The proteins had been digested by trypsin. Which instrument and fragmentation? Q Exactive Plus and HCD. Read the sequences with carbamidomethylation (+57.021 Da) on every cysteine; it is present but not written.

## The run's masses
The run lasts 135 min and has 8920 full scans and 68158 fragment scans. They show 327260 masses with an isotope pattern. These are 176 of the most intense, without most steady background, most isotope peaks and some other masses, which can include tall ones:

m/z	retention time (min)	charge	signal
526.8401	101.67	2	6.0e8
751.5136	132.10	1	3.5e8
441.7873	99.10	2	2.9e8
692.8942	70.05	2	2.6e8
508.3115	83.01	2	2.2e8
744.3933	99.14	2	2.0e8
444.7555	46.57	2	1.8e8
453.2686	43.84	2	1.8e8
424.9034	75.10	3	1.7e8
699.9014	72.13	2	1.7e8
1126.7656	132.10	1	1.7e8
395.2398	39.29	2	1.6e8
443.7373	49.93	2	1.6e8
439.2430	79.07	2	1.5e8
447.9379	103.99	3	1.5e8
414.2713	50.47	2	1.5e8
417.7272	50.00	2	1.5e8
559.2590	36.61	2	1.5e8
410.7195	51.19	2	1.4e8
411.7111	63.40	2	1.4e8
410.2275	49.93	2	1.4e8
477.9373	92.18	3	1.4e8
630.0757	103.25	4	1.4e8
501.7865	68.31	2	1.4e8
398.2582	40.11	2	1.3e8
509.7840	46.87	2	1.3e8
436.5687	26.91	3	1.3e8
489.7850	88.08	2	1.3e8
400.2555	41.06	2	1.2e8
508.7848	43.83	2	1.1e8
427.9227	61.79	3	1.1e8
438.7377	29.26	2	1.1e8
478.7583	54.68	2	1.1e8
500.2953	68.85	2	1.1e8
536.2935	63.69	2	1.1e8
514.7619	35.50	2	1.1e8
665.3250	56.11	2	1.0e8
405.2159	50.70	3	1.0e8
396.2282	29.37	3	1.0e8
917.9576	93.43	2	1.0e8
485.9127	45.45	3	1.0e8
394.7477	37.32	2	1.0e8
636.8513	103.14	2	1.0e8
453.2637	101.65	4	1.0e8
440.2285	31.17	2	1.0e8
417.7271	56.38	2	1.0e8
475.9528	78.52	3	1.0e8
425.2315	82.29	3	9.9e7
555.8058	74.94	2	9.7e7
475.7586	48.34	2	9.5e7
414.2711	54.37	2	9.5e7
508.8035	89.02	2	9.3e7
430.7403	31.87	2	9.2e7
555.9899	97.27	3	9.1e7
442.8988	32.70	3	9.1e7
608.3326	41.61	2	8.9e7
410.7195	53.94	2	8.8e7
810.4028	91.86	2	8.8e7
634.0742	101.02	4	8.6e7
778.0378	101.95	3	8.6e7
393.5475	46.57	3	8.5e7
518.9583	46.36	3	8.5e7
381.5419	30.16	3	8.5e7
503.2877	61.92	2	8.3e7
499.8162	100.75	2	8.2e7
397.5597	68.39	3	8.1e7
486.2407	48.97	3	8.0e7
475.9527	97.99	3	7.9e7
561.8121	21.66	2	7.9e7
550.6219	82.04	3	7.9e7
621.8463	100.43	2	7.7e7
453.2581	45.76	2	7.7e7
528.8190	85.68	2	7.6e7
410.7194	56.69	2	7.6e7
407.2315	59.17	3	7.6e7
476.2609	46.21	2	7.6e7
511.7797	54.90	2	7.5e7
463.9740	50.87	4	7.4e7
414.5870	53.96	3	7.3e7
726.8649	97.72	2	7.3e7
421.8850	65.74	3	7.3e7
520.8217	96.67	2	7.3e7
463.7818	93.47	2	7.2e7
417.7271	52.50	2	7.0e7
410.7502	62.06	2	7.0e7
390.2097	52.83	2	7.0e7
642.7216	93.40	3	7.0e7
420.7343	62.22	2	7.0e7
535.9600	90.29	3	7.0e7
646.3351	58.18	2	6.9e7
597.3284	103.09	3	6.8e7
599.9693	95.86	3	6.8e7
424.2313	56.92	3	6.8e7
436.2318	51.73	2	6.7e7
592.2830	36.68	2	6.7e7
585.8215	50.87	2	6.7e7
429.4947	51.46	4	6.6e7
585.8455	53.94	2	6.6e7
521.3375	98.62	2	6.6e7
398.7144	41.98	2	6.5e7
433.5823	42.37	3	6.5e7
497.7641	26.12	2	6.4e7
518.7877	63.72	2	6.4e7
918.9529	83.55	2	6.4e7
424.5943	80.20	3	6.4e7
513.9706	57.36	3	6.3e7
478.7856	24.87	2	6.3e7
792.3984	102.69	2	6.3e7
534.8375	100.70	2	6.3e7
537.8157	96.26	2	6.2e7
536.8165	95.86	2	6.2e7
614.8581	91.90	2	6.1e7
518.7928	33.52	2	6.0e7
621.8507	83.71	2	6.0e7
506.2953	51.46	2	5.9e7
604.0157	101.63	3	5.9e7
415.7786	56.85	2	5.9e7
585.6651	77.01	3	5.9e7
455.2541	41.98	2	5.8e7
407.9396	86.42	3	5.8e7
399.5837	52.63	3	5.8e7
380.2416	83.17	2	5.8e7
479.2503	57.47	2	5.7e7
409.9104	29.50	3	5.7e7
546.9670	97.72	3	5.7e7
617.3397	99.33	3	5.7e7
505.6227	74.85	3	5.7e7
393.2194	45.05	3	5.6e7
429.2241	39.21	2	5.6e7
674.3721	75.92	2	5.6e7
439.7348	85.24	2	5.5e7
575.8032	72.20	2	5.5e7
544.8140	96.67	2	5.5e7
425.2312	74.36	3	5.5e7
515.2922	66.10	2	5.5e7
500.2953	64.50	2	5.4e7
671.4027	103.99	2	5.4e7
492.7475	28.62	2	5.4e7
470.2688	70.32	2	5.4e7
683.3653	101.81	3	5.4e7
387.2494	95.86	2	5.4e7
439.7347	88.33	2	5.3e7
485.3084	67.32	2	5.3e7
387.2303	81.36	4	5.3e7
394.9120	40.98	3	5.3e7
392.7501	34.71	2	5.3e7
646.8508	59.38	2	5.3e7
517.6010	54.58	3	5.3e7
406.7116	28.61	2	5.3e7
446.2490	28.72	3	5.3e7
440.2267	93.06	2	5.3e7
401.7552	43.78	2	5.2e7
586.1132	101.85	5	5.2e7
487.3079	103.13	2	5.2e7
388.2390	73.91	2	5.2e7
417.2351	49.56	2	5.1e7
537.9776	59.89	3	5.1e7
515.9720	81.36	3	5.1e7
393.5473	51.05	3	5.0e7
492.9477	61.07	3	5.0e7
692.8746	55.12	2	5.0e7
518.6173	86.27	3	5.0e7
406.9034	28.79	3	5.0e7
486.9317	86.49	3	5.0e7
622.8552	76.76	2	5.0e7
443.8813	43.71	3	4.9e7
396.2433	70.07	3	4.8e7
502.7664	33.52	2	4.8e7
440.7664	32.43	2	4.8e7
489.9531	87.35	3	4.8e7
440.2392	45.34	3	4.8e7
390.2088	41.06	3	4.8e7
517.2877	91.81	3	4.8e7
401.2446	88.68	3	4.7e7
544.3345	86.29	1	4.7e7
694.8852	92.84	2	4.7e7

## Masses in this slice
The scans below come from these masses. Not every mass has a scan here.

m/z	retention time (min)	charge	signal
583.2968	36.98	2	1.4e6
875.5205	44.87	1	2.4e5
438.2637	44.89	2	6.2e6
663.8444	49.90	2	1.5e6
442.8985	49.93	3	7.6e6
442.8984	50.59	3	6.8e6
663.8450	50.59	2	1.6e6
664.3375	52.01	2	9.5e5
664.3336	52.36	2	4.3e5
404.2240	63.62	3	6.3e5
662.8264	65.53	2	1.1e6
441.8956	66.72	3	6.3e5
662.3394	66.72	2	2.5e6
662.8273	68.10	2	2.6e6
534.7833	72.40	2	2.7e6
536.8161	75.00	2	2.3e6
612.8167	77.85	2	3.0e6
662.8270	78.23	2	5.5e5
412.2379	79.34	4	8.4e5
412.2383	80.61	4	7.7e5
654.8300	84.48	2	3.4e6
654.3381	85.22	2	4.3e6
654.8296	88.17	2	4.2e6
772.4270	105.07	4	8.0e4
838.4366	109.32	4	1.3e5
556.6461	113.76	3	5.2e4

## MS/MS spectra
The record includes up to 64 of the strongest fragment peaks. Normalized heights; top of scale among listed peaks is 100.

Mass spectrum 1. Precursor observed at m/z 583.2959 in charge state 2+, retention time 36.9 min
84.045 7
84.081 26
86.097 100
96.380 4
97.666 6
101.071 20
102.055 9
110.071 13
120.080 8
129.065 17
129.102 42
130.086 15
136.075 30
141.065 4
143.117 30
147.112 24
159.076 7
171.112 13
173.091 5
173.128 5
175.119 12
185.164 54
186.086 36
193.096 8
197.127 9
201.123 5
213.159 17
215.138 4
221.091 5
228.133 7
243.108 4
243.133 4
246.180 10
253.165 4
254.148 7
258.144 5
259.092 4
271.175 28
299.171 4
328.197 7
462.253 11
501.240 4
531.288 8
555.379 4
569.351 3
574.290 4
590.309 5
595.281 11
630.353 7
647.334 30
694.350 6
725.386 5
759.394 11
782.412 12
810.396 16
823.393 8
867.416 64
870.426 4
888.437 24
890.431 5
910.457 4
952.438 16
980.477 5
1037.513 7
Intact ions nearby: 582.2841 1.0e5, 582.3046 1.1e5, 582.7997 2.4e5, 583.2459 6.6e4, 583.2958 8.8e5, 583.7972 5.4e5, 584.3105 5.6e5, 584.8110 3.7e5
Marked peaks:
mz,ion
147.112,y1 +K
246.180,y2 +V
462.253,y4 +SE
590.309,y5 +Q
647.334,y6 +G
810.396,y7 +Y
867.416,y8 +G
1037.513,y10 +GL
129.065,b2 +GA
186.086,b3 +G
299.171,b4 +L
129.102,y1-H2O
130.086,y1-NH3
501.240,b6-H2O
101.071,a2
271.175,a4
574.290,parent-H2O++
143.117,int. GL-CO
171.112,int. GL
193.096,int. GY-CO
221.091,int. GY
228.133,int. GLG
84.045,imm E-H2O
84.081,imm K-NH3
86.097,imm L/I
102.055,imm E
136.075,imm Y
Top candidate: GAGLGYGQSEVK (99%)

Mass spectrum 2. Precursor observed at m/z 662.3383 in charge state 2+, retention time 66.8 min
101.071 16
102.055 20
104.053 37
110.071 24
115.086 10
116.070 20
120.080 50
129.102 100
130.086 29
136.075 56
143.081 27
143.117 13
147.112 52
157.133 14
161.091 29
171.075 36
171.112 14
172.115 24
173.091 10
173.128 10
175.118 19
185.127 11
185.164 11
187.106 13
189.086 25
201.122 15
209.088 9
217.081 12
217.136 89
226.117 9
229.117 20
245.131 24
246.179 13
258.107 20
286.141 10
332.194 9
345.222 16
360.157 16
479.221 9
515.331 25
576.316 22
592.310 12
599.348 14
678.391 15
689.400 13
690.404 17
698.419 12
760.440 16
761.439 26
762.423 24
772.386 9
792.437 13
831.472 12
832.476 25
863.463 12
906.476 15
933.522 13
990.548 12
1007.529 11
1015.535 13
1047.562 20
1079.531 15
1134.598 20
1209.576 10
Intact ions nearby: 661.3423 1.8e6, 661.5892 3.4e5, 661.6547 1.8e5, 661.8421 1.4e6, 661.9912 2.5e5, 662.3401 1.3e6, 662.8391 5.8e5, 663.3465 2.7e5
Marked peaks:
mz,ion
147.112,y1 +K
332.194,y3 +NA
479.221,y4 +M[+15.9949]
592.310,y5 +L
762.423,y7 +VA
863.463,y8 +T
1079.531,y10 +DT
245.131,b2 +ML
360.157,b3 +D
129.102,y1-H2O
130.086,y1-NH3
201.122,y2-NH3
599.348,y6-CH4SO
698.419,y7-CH4SO
1015.535,y10-CH4SO
217.136,a2
104.053,imm M
Top candidate: MLDTTVALM[+15.9949]NAK (99%)

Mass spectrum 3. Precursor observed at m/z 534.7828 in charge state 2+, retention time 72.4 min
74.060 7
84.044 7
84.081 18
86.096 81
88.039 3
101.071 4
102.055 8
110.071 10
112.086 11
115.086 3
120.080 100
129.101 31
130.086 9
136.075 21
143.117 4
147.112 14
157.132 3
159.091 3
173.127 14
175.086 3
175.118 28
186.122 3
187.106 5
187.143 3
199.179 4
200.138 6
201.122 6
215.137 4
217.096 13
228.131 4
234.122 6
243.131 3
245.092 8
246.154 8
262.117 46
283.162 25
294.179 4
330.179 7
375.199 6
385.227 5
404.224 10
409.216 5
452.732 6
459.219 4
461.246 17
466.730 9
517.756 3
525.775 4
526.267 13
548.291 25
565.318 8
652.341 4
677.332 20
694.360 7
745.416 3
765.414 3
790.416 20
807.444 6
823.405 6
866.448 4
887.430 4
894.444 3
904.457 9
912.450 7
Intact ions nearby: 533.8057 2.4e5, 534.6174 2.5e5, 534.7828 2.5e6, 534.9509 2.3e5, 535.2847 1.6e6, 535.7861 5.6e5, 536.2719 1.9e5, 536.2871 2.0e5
Marked peaks:
mz,ion
175.118,y1 +R
246.154,y2 +A
565.318,y4 +YR
283.162,y4++
694.360,y5 +E
807.444,y6 +L
404.224,y6++
461.246,y7++ +N
262.117,b2 +FN
375.199,b3 +L
823.405,b6 +EYR
894.444,b7 +A
385.227,y3-NH3
548.291,y4-NH3
677.332,y5-NH3
790.416,y6-NH3
904.457,y7-NH3
452.732,y7-NH3++
245.092,b2-NH3
234.122,a2
866.448,a7
525.775,parent-H2O++
526.267,parent-NH3++
200.138,int. NL-CO
215.137,int. LE-CO
228.131,int. NL
243.131,int. LE
84.044,imm E-H2O
86.096,imm L/I
102.055,imm E
112.086,imm R-NH3
120.080,imm F
136.075,imm Y
Top candidate: FNLEYRAR (99%)

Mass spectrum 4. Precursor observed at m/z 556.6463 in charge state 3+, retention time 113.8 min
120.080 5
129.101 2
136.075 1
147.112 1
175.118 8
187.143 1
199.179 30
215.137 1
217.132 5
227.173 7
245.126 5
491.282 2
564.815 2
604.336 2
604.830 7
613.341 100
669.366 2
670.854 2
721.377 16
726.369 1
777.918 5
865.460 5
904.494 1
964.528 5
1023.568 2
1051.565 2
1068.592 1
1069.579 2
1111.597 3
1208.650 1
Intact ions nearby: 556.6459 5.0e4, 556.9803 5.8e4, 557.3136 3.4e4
Marked peaks:
mz,ion
175.118,y1 +R
669.366,y5
491.282,y8++ +VGR
564.815,y9++ +F
613.341,y10++ +P
670.854,y11++ +D
721.377,y12++ +T
777.918,y13++ +I
227.173,b2 +II
865.460,y7-NH3
964.528,y8-NH3
1111.597,y9-NH3
1208.650,y10-NH3
604.336,y10-H2O++
604.830,y10-NH3++
199.179,a2
187.143,int. IT-CO
215.137,int. IT
217.132,int. PF-CO
245.126,int. PF
120.080,imm F
Top candidate: IITDPFVGRLSFFR (99%)

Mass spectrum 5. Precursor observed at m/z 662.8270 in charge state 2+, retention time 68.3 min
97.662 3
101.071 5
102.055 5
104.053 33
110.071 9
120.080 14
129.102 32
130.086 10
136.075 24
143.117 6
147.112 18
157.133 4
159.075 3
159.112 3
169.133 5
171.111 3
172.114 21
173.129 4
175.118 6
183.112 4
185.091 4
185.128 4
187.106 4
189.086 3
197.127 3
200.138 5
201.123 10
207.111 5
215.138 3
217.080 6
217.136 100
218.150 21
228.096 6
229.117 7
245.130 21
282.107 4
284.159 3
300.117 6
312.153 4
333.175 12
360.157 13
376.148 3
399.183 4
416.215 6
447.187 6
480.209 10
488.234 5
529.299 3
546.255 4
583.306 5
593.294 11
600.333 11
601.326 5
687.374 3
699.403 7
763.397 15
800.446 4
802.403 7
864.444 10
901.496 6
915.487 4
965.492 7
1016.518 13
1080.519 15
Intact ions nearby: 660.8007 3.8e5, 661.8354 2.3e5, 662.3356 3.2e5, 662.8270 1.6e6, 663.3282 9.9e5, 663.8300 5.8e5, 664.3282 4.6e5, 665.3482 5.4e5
Relative to scan 2, this peptide measures about 0.98 Da heavier. Shared peaks include that scan's b2, b3 and y1. Shifted by that mass: scan 2's y3 to 333.175, y4 to 480.209, y5 to 593.294, y7 to 763.397, y8 to 864.444.
Marked peaks:
mz,ion
147.112,y1 +K
218.150,y2 +A
333.175,y3 +N[+0.9840]
480.209,y4 +M[+15.9949]
593.294,y5 +L
763.397,y7 +VA
864.444,y8 +T
965.492,y9 +T
1080.519,y10 +D
245.130,b2 +ML
360.157,b3 +D
129.102,y1-H2O
130.086,y1-NH3
200.138,y2-H2O
201.123,y2-NH3
600.333,y6-CH4SO
699.403,y7-CH4SO
800.446,y8-CH4SO
901.496,y9-CH4SO
1016.518,y10-CH4SO
217.136,a2
143.117,int. VA-CO
157.133,int. AL-CO
171.111,int. VA
185.128,int. AL
189.086,int. DT-CO
217.080,int. DT
229.117,int. LD
376.148,int. LM[+15.9949]N[+0.9840]
447.187,int. ALM[+15.9949]N[+0.9840]
104.053,imm M
Top candidate: MLDTTVALM[+15.9949]N[+0.9840]AK (99%)

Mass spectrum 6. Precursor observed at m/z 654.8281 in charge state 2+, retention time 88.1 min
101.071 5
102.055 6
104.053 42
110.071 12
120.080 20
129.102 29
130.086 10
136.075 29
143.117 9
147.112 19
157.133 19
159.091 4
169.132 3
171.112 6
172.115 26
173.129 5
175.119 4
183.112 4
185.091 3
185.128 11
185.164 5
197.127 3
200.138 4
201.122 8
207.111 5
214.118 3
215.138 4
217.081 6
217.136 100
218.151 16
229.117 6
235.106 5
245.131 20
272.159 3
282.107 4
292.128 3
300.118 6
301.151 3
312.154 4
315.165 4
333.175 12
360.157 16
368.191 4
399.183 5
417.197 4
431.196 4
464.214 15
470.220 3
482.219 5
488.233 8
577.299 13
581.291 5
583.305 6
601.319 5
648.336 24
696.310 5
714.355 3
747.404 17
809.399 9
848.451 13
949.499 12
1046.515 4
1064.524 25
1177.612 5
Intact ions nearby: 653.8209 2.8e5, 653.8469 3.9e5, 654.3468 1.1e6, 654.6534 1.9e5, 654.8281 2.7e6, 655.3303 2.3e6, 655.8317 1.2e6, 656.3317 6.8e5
Compared with scan 5, this peptide measures about 16.00 Da lighter. The peaks in common include that scan's b2, b3, y1, y2 and y3. Shifted by that mass: scan 5's y4 to 464.214, y5 to 577.299, y7 to 747.404, y8 to 848.451, y9 to 949.499.
Marked peaks:
mz,ion
147.112,y1 +K
218.151,y2 +A
333.175,y3 +N[+0.9840]
464.214,y4 +M
577.299,y5 +L
648.336,y6 +A
747.404,y7 +V
848.451,y8 +T
949.499,y9 +T
1064.524,y10 +D
1177.612,y11 +L
245.131,b2 +ML
360.157,b3 +D
129.102,y1-H2O
130.086,y1-NH3
200.138,y2-H2O
201.122,y2-NH3
315.165,y3-H2O
1046.515,y10-H2O
217.136,a2
143.117,int. VA-CO
157.133,int. AL-CO
171.112,int. VA
185.128,int. AL
217.081,int. DT
229.117,int. LD
272.159,int. TVA
417.197,int. DTTV
431.196,int. ALMN[+0.9840]
104.053,imm M
Top candidate: MLDTTVALMN[+0.9840]AK (99%)

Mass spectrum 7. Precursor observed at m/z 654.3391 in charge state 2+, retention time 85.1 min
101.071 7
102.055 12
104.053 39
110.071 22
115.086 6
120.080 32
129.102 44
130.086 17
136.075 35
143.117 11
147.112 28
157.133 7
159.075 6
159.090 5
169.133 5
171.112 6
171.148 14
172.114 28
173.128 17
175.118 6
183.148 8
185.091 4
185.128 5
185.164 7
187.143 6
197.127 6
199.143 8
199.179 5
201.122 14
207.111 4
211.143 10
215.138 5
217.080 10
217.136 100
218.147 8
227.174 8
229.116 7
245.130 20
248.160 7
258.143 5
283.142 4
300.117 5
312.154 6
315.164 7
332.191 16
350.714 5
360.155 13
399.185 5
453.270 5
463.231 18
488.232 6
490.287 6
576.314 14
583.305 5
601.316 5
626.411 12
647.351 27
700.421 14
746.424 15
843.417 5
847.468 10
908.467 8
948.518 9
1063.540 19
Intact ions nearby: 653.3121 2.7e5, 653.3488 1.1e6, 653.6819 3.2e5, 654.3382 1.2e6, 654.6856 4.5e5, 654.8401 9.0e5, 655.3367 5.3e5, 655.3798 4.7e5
Compared with scan 6, this peptide measures about 0.98 Da lighter. The peaks in common include scan 6's b2, b3, y1 and y2. Moved by the same mass: that scan's y3 to 332.191, y4 to 463.231, y5 to 576.314, y6 to 647.351, y7 to 746.424.
Marked peaks:
mz,ion
147.112,y1 +K
218.147,y2 +A
332.191,y3 +N
463.231,y4 +M
576.314,y5 +L
647.351,y6 +A
746.424,y7 +V
847.468,y8 +T
948.518,y9 +T
1063.540,y10 +D
245.130,b2 +ML
360.155,b3 +D
129.102,y1-H2O
130.086,y1-NH3
201.122,y2-NH3
315.164,y3-NH3
217.136,a2
143.117,int. VA-CO
157.133,int. AL-CO
171.112,int. VA
185.128,int. AL
217.080,int. DT
229.116,int. LD
104.053,imm M
Top candidate: MLDTTVALMNAK (99%)

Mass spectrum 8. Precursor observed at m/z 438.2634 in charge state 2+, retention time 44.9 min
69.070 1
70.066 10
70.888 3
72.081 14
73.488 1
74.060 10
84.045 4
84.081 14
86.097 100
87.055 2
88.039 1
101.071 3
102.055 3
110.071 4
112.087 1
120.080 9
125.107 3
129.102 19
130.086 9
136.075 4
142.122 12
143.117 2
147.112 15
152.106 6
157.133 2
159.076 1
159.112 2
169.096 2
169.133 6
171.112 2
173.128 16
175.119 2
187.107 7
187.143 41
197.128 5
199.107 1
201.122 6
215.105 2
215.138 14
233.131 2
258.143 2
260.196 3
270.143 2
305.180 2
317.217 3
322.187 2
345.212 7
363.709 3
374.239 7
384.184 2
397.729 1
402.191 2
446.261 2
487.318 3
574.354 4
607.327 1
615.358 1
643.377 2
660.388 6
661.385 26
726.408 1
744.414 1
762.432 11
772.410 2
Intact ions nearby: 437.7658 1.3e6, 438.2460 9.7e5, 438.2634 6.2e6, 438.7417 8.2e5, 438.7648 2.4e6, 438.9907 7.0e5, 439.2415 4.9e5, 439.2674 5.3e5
Marked peaks:
mz,ion
147.112,y1 +K
260.196,y2 +I
317.217,y3 +G
374.239,y4 +G
487.318,y5 +L
574.354,y6 +S
661.385,y7 +S
762.432,y8 +T
215.138,b2 +LT
129.102,y1-H2O
130.086,y1-NH3
643.377,y7-H2O
322.187,y7-H2O++
197.128,b2-H2O
187.143,a2
143.117,int. LG-CO
171.112,int. LG
173.128,int. SL-CO
201.122,int. SL
258.143,int. SLG
74.060,imm T
84.081,imm K-NH3
86.097,imm L/I
Top candidate: LTSSLGGIK (99%)

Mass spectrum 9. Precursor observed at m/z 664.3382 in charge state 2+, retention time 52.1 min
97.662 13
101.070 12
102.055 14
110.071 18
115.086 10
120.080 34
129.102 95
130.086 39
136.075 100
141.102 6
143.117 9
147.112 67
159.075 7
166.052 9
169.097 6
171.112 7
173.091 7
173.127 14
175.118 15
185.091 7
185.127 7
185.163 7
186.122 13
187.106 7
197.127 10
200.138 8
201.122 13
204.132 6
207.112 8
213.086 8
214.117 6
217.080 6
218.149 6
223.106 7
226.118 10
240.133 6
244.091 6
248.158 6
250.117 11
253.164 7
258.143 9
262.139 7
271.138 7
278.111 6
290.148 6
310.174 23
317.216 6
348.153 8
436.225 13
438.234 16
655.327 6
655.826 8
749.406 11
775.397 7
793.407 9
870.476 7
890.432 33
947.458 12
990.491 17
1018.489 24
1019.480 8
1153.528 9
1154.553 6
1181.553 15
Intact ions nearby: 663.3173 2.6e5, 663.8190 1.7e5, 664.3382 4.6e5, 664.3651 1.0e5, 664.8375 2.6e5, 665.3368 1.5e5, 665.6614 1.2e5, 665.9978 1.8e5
Marked peaks:
mz,ion
147.112,y1 +K
310.174,y2 +Y
438.234,y4 +GA
890.432,b8
947.458,b9 +G
1018.489,b10 +A
1181.553,b11 +Y
129.102,y1-H2O
130.086,y1-NH3
253.164,b2-NH3
990.491,a10
655.327,parent-H2O++
244.091,int. N[+0.9840]GA
120.080,imm F
136.075,imm Y
655.826,parent-H2O++ M+1
Top candidate: IRN[+0.9840]VFGSN[+0.9840]GAYK (60%); alternatively other (40%)

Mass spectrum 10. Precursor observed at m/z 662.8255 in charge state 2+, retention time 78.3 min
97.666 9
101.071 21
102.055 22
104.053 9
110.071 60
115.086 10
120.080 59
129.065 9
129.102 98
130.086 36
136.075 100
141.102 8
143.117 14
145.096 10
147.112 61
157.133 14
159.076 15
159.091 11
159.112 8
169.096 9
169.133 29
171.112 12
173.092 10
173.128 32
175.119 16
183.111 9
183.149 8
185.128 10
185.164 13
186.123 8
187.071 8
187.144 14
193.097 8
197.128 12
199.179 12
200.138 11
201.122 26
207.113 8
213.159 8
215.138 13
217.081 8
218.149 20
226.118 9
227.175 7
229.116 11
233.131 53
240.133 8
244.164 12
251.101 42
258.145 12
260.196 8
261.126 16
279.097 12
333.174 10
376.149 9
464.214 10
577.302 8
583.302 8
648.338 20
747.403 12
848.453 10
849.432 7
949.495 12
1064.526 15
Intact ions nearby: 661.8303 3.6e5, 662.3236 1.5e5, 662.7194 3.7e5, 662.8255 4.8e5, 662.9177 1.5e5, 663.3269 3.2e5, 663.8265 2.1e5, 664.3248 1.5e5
The same precursor as scan 5, but 10 min later. A modification may sit on another residue here, which would move the fragments between the two sites. Shared peaks include that scan's y1, y2 and y3.
Marked peaks:
mz,ion
147.112,y1 +K
218.149,y2 +A
333.174,y3 +N[+0.9840]
464.214,y4 +M
577.302,y5 +L
648.338,y6 +A
747.403,y7 +V
848.453,y8 +T
949.495,y9 +T
1064.526,y10 +D
261.126,b2 +M[+15.9949]L
376.149,b3 +D
129.102,y1-H2O
130.086,y1-NH3
200.138,y2-H2O
201.122,y2-NH3
197.128,b2-CH4SO
233.131,a2
104.053,imm M
Top candidate: M[+15.9949]LDTTVALMN[+0.9840]AK (99%)

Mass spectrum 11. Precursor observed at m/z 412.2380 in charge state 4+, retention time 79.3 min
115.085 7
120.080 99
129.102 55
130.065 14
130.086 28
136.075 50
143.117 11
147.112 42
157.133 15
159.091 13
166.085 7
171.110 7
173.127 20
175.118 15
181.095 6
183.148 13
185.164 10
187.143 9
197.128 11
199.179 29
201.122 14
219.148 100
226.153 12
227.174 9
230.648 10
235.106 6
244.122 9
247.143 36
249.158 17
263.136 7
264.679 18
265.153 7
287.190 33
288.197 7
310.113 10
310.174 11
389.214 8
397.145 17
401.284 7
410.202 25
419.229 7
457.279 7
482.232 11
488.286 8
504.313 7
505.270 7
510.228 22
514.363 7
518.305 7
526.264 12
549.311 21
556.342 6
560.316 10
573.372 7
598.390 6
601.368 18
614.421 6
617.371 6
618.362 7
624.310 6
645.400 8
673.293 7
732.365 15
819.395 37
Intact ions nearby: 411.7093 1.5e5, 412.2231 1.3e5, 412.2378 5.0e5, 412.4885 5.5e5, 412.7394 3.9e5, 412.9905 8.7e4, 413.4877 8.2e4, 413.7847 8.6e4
Marked peaks:
mz,ion
147.112,y1 +K
310.174,y2 +Y
560.316,y4 +HI
732.365,y6 +GD
819.395,y7 +S
410.202,y7++
226.153,b2 +PK
389.214,b3 +Y
488.286,b4 +V
601.368,b5 +L
129.102,y1-H2O
130.086,y1-NH3
573.372,a5
549.311,parent+++
310.113,int. GDH
397.145,int. SGDH
504.313,int. KYVL
136.075,imm Y
Top candidate: PKYVLILSGDHIYK (99%)

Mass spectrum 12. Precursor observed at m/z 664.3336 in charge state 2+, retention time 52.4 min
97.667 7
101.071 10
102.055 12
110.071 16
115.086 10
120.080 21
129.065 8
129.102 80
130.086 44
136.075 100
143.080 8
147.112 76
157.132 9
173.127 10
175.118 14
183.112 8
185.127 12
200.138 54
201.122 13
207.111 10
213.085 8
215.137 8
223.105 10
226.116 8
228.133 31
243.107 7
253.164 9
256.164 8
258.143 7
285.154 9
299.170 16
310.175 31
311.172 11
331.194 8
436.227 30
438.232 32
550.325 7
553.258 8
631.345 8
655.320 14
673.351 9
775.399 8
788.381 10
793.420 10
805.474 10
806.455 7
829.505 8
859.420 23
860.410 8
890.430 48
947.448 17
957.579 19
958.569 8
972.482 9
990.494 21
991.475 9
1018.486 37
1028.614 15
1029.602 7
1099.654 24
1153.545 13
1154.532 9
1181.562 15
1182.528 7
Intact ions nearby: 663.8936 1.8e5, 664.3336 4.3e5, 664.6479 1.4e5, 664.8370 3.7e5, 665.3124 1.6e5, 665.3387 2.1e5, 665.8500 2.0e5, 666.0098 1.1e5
Marked peaks:
mz,ion
147.112,y1 +K
310.175,y2 +Y
438.232,y4 +GA
553.258,y5 +N[+0.9840]
631.345,b5
775.399,b7 +GS
890.430,b8 +N[+0.9840]
947.448,b9 +G
1018.486,b10 +A
1181.562,b11 +Y
129.102,y1-H2O
130.086,y1-NH3
253.164,b2-NH3
990.494,a10
655.320,parent-H2O++
101.071,int. GA-CO
129.065,int. GA
120.080,imm F
136.075,imm Y
Top candidate: IRN[+0.9840]VFGSN[+0.9840]GAYK (95%)

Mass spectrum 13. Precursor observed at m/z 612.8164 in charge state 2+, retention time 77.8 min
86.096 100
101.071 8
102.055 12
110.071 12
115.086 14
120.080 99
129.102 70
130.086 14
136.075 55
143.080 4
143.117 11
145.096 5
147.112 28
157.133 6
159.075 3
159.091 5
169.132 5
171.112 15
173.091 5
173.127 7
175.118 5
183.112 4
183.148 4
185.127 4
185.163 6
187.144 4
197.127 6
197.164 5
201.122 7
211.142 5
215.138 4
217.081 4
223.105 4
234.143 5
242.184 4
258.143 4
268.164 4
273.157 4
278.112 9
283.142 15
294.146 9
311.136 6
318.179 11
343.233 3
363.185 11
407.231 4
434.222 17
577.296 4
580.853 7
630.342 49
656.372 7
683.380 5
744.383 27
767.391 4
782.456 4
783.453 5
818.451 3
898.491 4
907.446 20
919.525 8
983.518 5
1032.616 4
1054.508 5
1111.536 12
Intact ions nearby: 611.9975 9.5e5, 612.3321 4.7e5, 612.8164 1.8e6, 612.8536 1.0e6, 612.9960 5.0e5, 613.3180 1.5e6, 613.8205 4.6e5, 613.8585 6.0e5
Marked peaks:
mz,ion
147.112,y1 +K
363.185,y3 +SE
434.222,y4 +A
630.342,y6 +PV
744.383,y7 +N
907.446,y8 +Y
1054.508,y9 +F
1111.536,y10 +G
171.112,b2 +LG
318.179,b3 +F
129.102,y1-H2O
130.086,y1-NH3
258.143,y2-H2O
143.117,a2
159.075,int. AS
169.132,int. PV-CO
197.127,int. PV
217.081,int. SE
268.164,int. PVA
278.112,int. YN
283.142,int. FY-CO
311.136,int. FY
86.096,imm L/I
102.055,imm E
120.080,imm F
136.075,imm Y
Top candidate: LGFYNPVASEK (99%)

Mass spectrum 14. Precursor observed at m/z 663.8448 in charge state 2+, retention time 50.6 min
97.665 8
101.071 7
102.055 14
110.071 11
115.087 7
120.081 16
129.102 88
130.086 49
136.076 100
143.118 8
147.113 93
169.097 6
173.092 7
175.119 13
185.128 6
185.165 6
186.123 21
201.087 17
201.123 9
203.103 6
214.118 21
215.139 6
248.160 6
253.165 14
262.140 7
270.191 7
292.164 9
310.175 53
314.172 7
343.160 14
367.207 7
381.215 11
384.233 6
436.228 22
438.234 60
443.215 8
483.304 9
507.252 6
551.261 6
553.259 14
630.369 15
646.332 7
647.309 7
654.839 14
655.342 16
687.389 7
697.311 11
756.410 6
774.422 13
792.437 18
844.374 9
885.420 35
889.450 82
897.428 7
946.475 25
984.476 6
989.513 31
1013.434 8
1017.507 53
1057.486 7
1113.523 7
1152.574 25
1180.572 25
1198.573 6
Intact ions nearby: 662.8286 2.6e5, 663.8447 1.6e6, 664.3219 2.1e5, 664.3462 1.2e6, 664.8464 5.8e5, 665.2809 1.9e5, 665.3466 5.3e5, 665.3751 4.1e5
Relative to scan 12, this peptide measures about 0.98 Da lighter. Shared peaks include that scan's y1, y2, y4 and y5. Moved by the same mass: scan 12's b5 to 630.369, b7 to 774.422, b8 to 889.450, b9 to 946.475, b10 to 1017.507.
Marked peaks:
mz,ion
147.113,y1 +K
310.175,y2 +Y
381.215,y3 +A
438.234,y4 +G
553.259,y5 +N[+0.9840]
697.311,y7 +GS
844.374,y8 +F
1057.486,y10 +NV
270.191,b2 +IR
384.233,b3 +N
483.304,b4 +V
630.369,b5 +F
687.389,b6 +G
774.422,b7 +S
889.450,b8 +N[+0.9840]
946.475,b9 +G
1017.507,b10 +A
1180.572,b11 +Y
129.102,y1-H2O
130.086,y1-NH3
292.164,y2-H2O
253.165,b2-NH3
367.207,b3-NH3
756.410,b7-H2O
436.228,b8-H2O++
989.513,a10
1152.574,a11
654.839,parent-H2O++
186.123,int. NV-CO
214.118,int. NV
120.081,imm F
136.076,imm Y
655.342,parent-H2O++ M+1
Top candidate: IRNVFGSN[+0.9840]GAYK (99%)

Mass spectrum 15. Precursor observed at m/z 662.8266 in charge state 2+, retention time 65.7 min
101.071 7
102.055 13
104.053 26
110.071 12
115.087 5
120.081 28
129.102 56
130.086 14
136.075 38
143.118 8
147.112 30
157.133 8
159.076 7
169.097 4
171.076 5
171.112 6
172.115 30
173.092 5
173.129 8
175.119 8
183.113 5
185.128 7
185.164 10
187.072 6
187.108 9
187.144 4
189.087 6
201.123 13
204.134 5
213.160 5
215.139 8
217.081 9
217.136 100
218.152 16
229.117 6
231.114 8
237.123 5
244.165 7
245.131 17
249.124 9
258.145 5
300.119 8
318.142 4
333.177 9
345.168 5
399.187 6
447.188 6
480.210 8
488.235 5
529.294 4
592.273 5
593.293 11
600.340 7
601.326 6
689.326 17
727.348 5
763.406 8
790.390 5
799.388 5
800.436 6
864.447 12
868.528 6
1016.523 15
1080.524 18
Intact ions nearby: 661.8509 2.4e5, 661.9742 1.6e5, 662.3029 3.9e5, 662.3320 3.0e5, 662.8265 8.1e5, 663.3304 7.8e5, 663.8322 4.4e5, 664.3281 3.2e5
Same precursor as scan 5, but 3 min earlier. The peaks in common include scan 5's y1, y2, y3, y4, y5, y7, y8 and y10.
Marked peaks:
mz,ion
147.112,y1 +K
218.152,y2 +A
333.177,y3 +N[+0.9840]
480.210,y4 +M[+15.9949]
593.293,y5 +L
763.406,y7 +VA
864.447,y8 +T
1080.524,y10 +DT
245.131,b2 +ML
129.102,y1-H2O
130.086,y1-NH3
201.123,y2-NH3
529.294,y5-CH4SO
1016.523,y10-CH4SO
217.136,a2
447.188,int. ALM[+15.9949]N[+0.9840]
104.053,imm M
Top candidate: MLDTTVALM[+15.9949]N[+0.9840]AK (99%)

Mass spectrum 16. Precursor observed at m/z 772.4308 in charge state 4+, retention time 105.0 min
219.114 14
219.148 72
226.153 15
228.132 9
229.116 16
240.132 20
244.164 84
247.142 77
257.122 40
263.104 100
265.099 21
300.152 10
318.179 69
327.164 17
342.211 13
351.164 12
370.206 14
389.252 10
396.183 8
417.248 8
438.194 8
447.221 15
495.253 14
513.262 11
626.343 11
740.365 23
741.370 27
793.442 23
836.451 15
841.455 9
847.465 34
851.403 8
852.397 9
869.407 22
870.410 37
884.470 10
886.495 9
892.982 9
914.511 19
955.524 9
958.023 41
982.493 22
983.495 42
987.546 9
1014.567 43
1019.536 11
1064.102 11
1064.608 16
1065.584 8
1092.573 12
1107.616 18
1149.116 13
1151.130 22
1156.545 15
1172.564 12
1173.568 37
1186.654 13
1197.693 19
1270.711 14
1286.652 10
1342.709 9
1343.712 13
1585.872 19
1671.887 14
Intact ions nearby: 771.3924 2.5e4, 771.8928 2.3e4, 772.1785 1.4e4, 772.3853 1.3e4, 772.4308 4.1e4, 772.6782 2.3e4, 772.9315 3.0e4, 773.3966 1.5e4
Marked peaks:
mz,ion
244.164,y2 +PK
987.546,y10
1197.693,y12 +PI
1585.872,y16
793.442,y16++
914.511,y19++ +GGK
958.023,y20++ +S
1014.567,y21++ +I
1064.102,y22++ +V
1107.616,y23++ +S
1151.130,y24++ +S
1186.654,y25++ +A
847.465,y27+++ +PA
247.142,b2 +VF
318.179,b3 +A
417.248,b4 +V
226.153,y2-H2O
219.148,a2
389.252,a4
228.132,int. GLG
229.116,int. VE
240.132,int. PAA
300.152,int. AVE
327.164,int. PAAS
447.221,int. FAVE
513.262,int. PAASSV
1064.608,y22++ M+1
Top candidate: VFAVEPAASSVISGGKPGPHPIQGLGAGFIPK picked at isotope +1 (90%)

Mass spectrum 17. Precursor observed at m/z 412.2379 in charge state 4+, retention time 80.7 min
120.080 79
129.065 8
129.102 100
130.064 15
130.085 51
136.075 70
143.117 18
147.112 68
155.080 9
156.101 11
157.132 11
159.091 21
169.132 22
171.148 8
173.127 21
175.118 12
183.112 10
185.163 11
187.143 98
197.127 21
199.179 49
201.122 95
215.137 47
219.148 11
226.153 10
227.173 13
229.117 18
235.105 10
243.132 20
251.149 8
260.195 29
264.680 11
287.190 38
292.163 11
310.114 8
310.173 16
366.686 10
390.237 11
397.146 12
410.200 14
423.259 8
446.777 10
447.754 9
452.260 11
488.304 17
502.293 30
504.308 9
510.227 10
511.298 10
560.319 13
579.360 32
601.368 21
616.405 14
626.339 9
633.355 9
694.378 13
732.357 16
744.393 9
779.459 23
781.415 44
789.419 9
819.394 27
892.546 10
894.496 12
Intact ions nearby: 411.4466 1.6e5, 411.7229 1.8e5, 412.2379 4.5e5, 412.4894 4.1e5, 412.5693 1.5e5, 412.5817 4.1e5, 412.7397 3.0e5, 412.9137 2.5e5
The same precursor as scan 11. Recurring here: that scan's b2, b5, y1, y2, y4, y6, y7 and y7++.
Marked peaks:
mz,ion
147.112,y1 +K
310.173,y2 +Y
423.259,y3 +I
560.319,y4 +H
732.357,y6 +GD
366.686,y6++
819.394,y7 +S
410.200,y7++
226.153,b2 +PK
601.368,b5 +YVL
129.102,y1-H2O
130.085,y1-NH3
292.163,y2-H2O
310.114,int. GDH
397.146,int. SGDH
136.075,imm Y
Top candidate: PKYVLILSGDHIYK (99%)

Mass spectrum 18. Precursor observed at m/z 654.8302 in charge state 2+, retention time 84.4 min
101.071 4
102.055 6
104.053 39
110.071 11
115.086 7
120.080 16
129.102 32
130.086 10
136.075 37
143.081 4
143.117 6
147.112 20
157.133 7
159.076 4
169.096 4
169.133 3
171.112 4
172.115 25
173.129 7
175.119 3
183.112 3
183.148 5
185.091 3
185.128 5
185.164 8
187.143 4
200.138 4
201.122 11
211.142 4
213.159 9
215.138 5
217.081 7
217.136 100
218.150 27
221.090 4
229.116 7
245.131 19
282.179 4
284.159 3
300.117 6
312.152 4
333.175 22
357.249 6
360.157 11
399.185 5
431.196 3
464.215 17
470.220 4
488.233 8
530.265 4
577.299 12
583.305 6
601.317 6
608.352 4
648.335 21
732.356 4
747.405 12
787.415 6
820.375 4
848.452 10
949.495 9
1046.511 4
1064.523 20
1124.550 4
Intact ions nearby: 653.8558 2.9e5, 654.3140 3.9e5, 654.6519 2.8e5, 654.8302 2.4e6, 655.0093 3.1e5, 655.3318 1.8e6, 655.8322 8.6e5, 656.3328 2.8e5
Same precursor as scan 6, but 4 min earlier. Shared peaks include that scan's y3, y4, y5, y6, y7, y8, y9 and y10.
Marked peaks:
mz,ion
147.112,y1 +K
218.150,y2 +A
333.175,y3 +N[+0.9840]
464.215,y4 +M
577.299,y5 +L
648.335,y6 +A
747.405,y7 +V
848.452,y8 +T
949.495,y9 +T
1064.523,y10 +D
245.131,b2 +ML
360.157,b3 +D
732.356,b7
129.102,y1-H2O
130.086,y1-NH3
200.138,y2-H2O
201.122,y2-NH3
1046.511,y10-H2O
217.136,a2
143.117,int. VA-CO
157.133,int. AL-CO
171.112,int. VA
185.128,int. AL
217.081,int. DT
229.116,int. LD
431.196,int. ALMN[+0.9840]
104.053,imm M
Top candidate: MLDTTVALMN[+0.9840]AK (99%)

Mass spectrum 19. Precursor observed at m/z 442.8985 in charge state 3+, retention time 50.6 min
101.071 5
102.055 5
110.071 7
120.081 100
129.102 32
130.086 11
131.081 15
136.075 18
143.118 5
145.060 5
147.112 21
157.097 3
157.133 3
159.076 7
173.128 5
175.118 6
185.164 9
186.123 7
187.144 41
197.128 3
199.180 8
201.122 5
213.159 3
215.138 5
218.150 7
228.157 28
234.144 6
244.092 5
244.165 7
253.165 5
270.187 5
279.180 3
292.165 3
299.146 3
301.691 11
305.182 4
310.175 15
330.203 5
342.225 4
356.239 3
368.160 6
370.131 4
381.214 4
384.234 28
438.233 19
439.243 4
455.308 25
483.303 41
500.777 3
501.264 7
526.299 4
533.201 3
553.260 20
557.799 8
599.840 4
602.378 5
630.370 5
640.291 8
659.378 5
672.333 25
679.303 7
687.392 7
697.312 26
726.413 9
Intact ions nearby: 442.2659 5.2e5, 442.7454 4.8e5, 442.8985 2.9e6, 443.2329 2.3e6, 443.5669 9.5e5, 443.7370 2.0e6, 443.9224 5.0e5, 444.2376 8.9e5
Same neutral mass as scan 14, in a different charge state and at about the same time. Recurring here: scan 14's b5, b6, y1, y2, y3, y4, y5 and y7.
Marked peaks:
mz,ion
147.112,y1 +K
310.175,y2 +Y
381.214,y3 +A
438.233,y4 +G
553.260,y5 +N[+0.9840]
640.291,y6 +S
697.312,y7 +G
384.234,b3 +IRN
483.303,b4 +V
630.370,b5 +F
687.392,b6 +G
129.102,y1-H2O
130.086,y1-NH3
292.165,y2-H2O
679.303,y7-H2O
253.165,b2-NH3
356.239,a3
455.308,a4
602.378,a5
145.060,int. GS
244.092,int. N[+0.9840]GA
120.081,imm F
136.075,imm Y
Top candidate: IRNVFGSN[+0.9840]GAYK (99%)

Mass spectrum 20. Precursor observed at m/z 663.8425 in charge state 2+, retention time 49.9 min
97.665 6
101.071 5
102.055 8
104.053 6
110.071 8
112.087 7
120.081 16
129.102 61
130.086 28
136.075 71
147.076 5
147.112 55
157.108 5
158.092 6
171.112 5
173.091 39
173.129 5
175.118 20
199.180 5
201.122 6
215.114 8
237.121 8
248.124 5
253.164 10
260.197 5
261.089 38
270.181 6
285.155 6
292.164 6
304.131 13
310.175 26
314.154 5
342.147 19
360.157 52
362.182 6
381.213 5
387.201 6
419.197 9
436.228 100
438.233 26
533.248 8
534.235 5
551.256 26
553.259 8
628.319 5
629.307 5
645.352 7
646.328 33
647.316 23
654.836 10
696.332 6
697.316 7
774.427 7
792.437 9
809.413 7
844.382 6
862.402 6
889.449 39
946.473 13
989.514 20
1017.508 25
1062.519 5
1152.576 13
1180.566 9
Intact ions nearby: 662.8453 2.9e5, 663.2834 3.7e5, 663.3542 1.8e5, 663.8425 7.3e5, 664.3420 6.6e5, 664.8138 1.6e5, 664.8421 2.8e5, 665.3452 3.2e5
The same neutral mass as scan 19, at another charge. Recurring here: that scan's y1, y2, y3, y4, y5 and y7.
Marked peaks:
mz,ion
147.112,y1 +K
310.175,y2 +Y
381.213,y3 +A
438.233,y4 +G
553.259,y5 +N[+0.9840]
697.316,y7 +GS
844.382,y8 +F
774.427,b7
889.449,b8 +N[+0.9840]
946.473,b9 +G
1017.508,b10 +A
1180.566,b11 +Y
129.102,y1-H2O
130.086,y1-NH3
292.164,y2-H2O
253.164,b2-NH3
989.514,a10
1152.576,a11
654.836,parent-H2O++
112.087,imm R-NH3
120.081,imm F
136.075,imm Y
Top candidate: IRNVFGSN[+0.9840]GAYK (99%)

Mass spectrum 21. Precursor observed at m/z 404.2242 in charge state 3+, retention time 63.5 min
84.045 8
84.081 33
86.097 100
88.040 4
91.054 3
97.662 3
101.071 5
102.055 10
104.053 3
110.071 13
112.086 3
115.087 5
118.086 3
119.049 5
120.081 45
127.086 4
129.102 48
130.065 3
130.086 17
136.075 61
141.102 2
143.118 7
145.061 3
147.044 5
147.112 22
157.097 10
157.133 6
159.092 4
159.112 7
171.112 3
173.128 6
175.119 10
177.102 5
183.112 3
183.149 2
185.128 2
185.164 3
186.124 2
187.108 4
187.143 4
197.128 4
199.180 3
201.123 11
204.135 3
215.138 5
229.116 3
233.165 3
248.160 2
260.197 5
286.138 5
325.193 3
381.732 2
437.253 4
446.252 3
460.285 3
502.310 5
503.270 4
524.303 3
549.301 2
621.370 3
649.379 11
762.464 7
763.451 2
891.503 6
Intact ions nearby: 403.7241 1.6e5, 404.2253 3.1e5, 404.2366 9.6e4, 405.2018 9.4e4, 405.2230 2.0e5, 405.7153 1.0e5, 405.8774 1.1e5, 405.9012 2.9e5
Marked peaks:
mz,ion
147.112,y1 +K
502.310,y4 +QRA
649.379,y5 +F
325.193,y5++
762.464,y6 +L
381.732,y6++
891.503,y7 +E
446.252,y7++
524.303,y9++ +GV
129.102,y1-H2O
130.086,y1-NH3
201.123,y2-NH3
437.253,y7-H2O++
157.097,int. GV
229.116,int. VE
286.138,int. GVE
503.270,int. FQRA
84.045,imm E-H2O
84.081,imm K-NH3
86.097,imm L/I
101.071,imm Q
102.055,imm E
112.086,imm R-NH3
120.081,imm F
136.075,imm Y
Top candidate: YGVELFQRAK (99%)

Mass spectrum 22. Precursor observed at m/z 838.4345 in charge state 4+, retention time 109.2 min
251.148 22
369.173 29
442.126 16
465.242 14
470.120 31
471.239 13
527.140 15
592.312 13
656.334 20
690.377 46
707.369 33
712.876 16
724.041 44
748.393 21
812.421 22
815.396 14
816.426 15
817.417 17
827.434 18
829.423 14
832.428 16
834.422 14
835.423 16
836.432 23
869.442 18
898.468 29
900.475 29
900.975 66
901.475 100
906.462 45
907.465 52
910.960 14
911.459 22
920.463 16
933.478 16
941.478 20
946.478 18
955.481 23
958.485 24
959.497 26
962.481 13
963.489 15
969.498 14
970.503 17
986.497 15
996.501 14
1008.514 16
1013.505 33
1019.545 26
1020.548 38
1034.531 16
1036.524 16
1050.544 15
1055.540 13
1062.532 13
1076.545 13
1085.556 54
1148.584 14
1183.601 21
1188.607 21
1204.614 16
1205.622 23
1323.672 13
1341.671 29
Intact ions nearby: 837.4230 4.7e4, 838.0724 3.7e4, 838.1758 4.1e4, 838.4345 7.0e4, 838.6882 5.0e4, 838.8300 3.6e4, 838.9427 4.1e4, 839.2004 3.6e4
Marked peaks:
mz,ion
690.377,y6
827.434,y7 +H
898.468,y8 +A
1013.505,y9 +N[+0.9840]
1183.601,y11 +GL
1341.671,y13 +GT
835.423,y17++
963.489,y20++ +AQG
1148.584,y23++ +QEL
251.148,b2 +HL
707.369,b6
941.478,b8 +PH
471.239,b8++
656.334,b11++ +LQE
712.876,b12++ +L
748.393,b13++ +A
812.421,b14++ +Q
869.442,b16++ +GG
955.481,b18++ +TA
910.960,b17-H2O++
911.459,b17-NH3++
946.478,b18-H2O++
996.501,b19-NH3++
Top candidate: HLEDVLPHLQELAQGGTAVGTGLN[+0.9840]AHPEFAVK picked at isotope +1 (90%)

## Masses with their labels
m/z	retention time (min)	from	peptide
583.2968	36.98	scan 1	GAGLGYGQSEVK
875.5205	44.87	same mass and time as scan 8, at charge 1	LTSSLGGIK
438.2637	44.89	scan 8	LTSSLGGIK
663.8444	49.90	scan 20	IRNVFGSN[+0.9840]GAYK
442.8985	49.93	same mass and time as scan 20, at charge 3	IRNVFGSN[+0.9840]GAYK
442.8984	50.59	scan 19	IRNVFGSN[+0.9840]GAYK
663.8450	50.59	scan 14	IRNVFGSN[+0.9840]GAYK
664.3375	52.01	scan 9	IRN[+0.9840]VFGSN[+0.9840]GAYK (uncertain)
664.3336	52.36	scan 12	IRN[+0.9840]VFGSN[+0.9840]GAYK
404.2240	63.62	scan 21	YGVELFQRAK
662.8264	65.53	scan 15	MLDTTVALM[+15.9949]N[+0.9840]AK
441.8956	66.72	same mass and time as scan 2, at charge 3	MLDTTVALM[+15.9949]NAK
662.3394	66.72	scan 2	MLDTTVALM[+15.9949]NAK
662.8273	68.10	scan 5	MLDTTVALM[+15.9949]N[+0.9840]AK
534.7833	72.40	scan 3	FNLEYRAR
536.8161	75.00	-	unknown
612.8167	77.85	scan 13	LGFYNPVASEK
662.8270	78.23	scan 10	M[+15.9949]LDTTVALMN[+0.9840]AK
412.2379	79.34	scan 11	PKYVLILSGDHIYK
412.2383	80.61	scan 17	PKYVLILSGDHIYK
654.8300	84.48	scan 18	MLDTTVALMN[+0.9840]AK
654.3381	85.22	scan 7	MLDTTVALMNAK
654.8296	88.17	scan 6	MLDTTVALMN[+0.9840]AK
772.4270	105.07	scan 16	VFAVEPAASSVISGGKPGPHPIQGLGAGFIPK picked at isotope +1
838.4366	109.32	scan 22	HLEDVLPHLQELAQGGTAVGTGLN[+0.9840]AHPEFAVK picked at isotope +1
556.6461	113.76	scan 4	IITDPFVGRLSFFR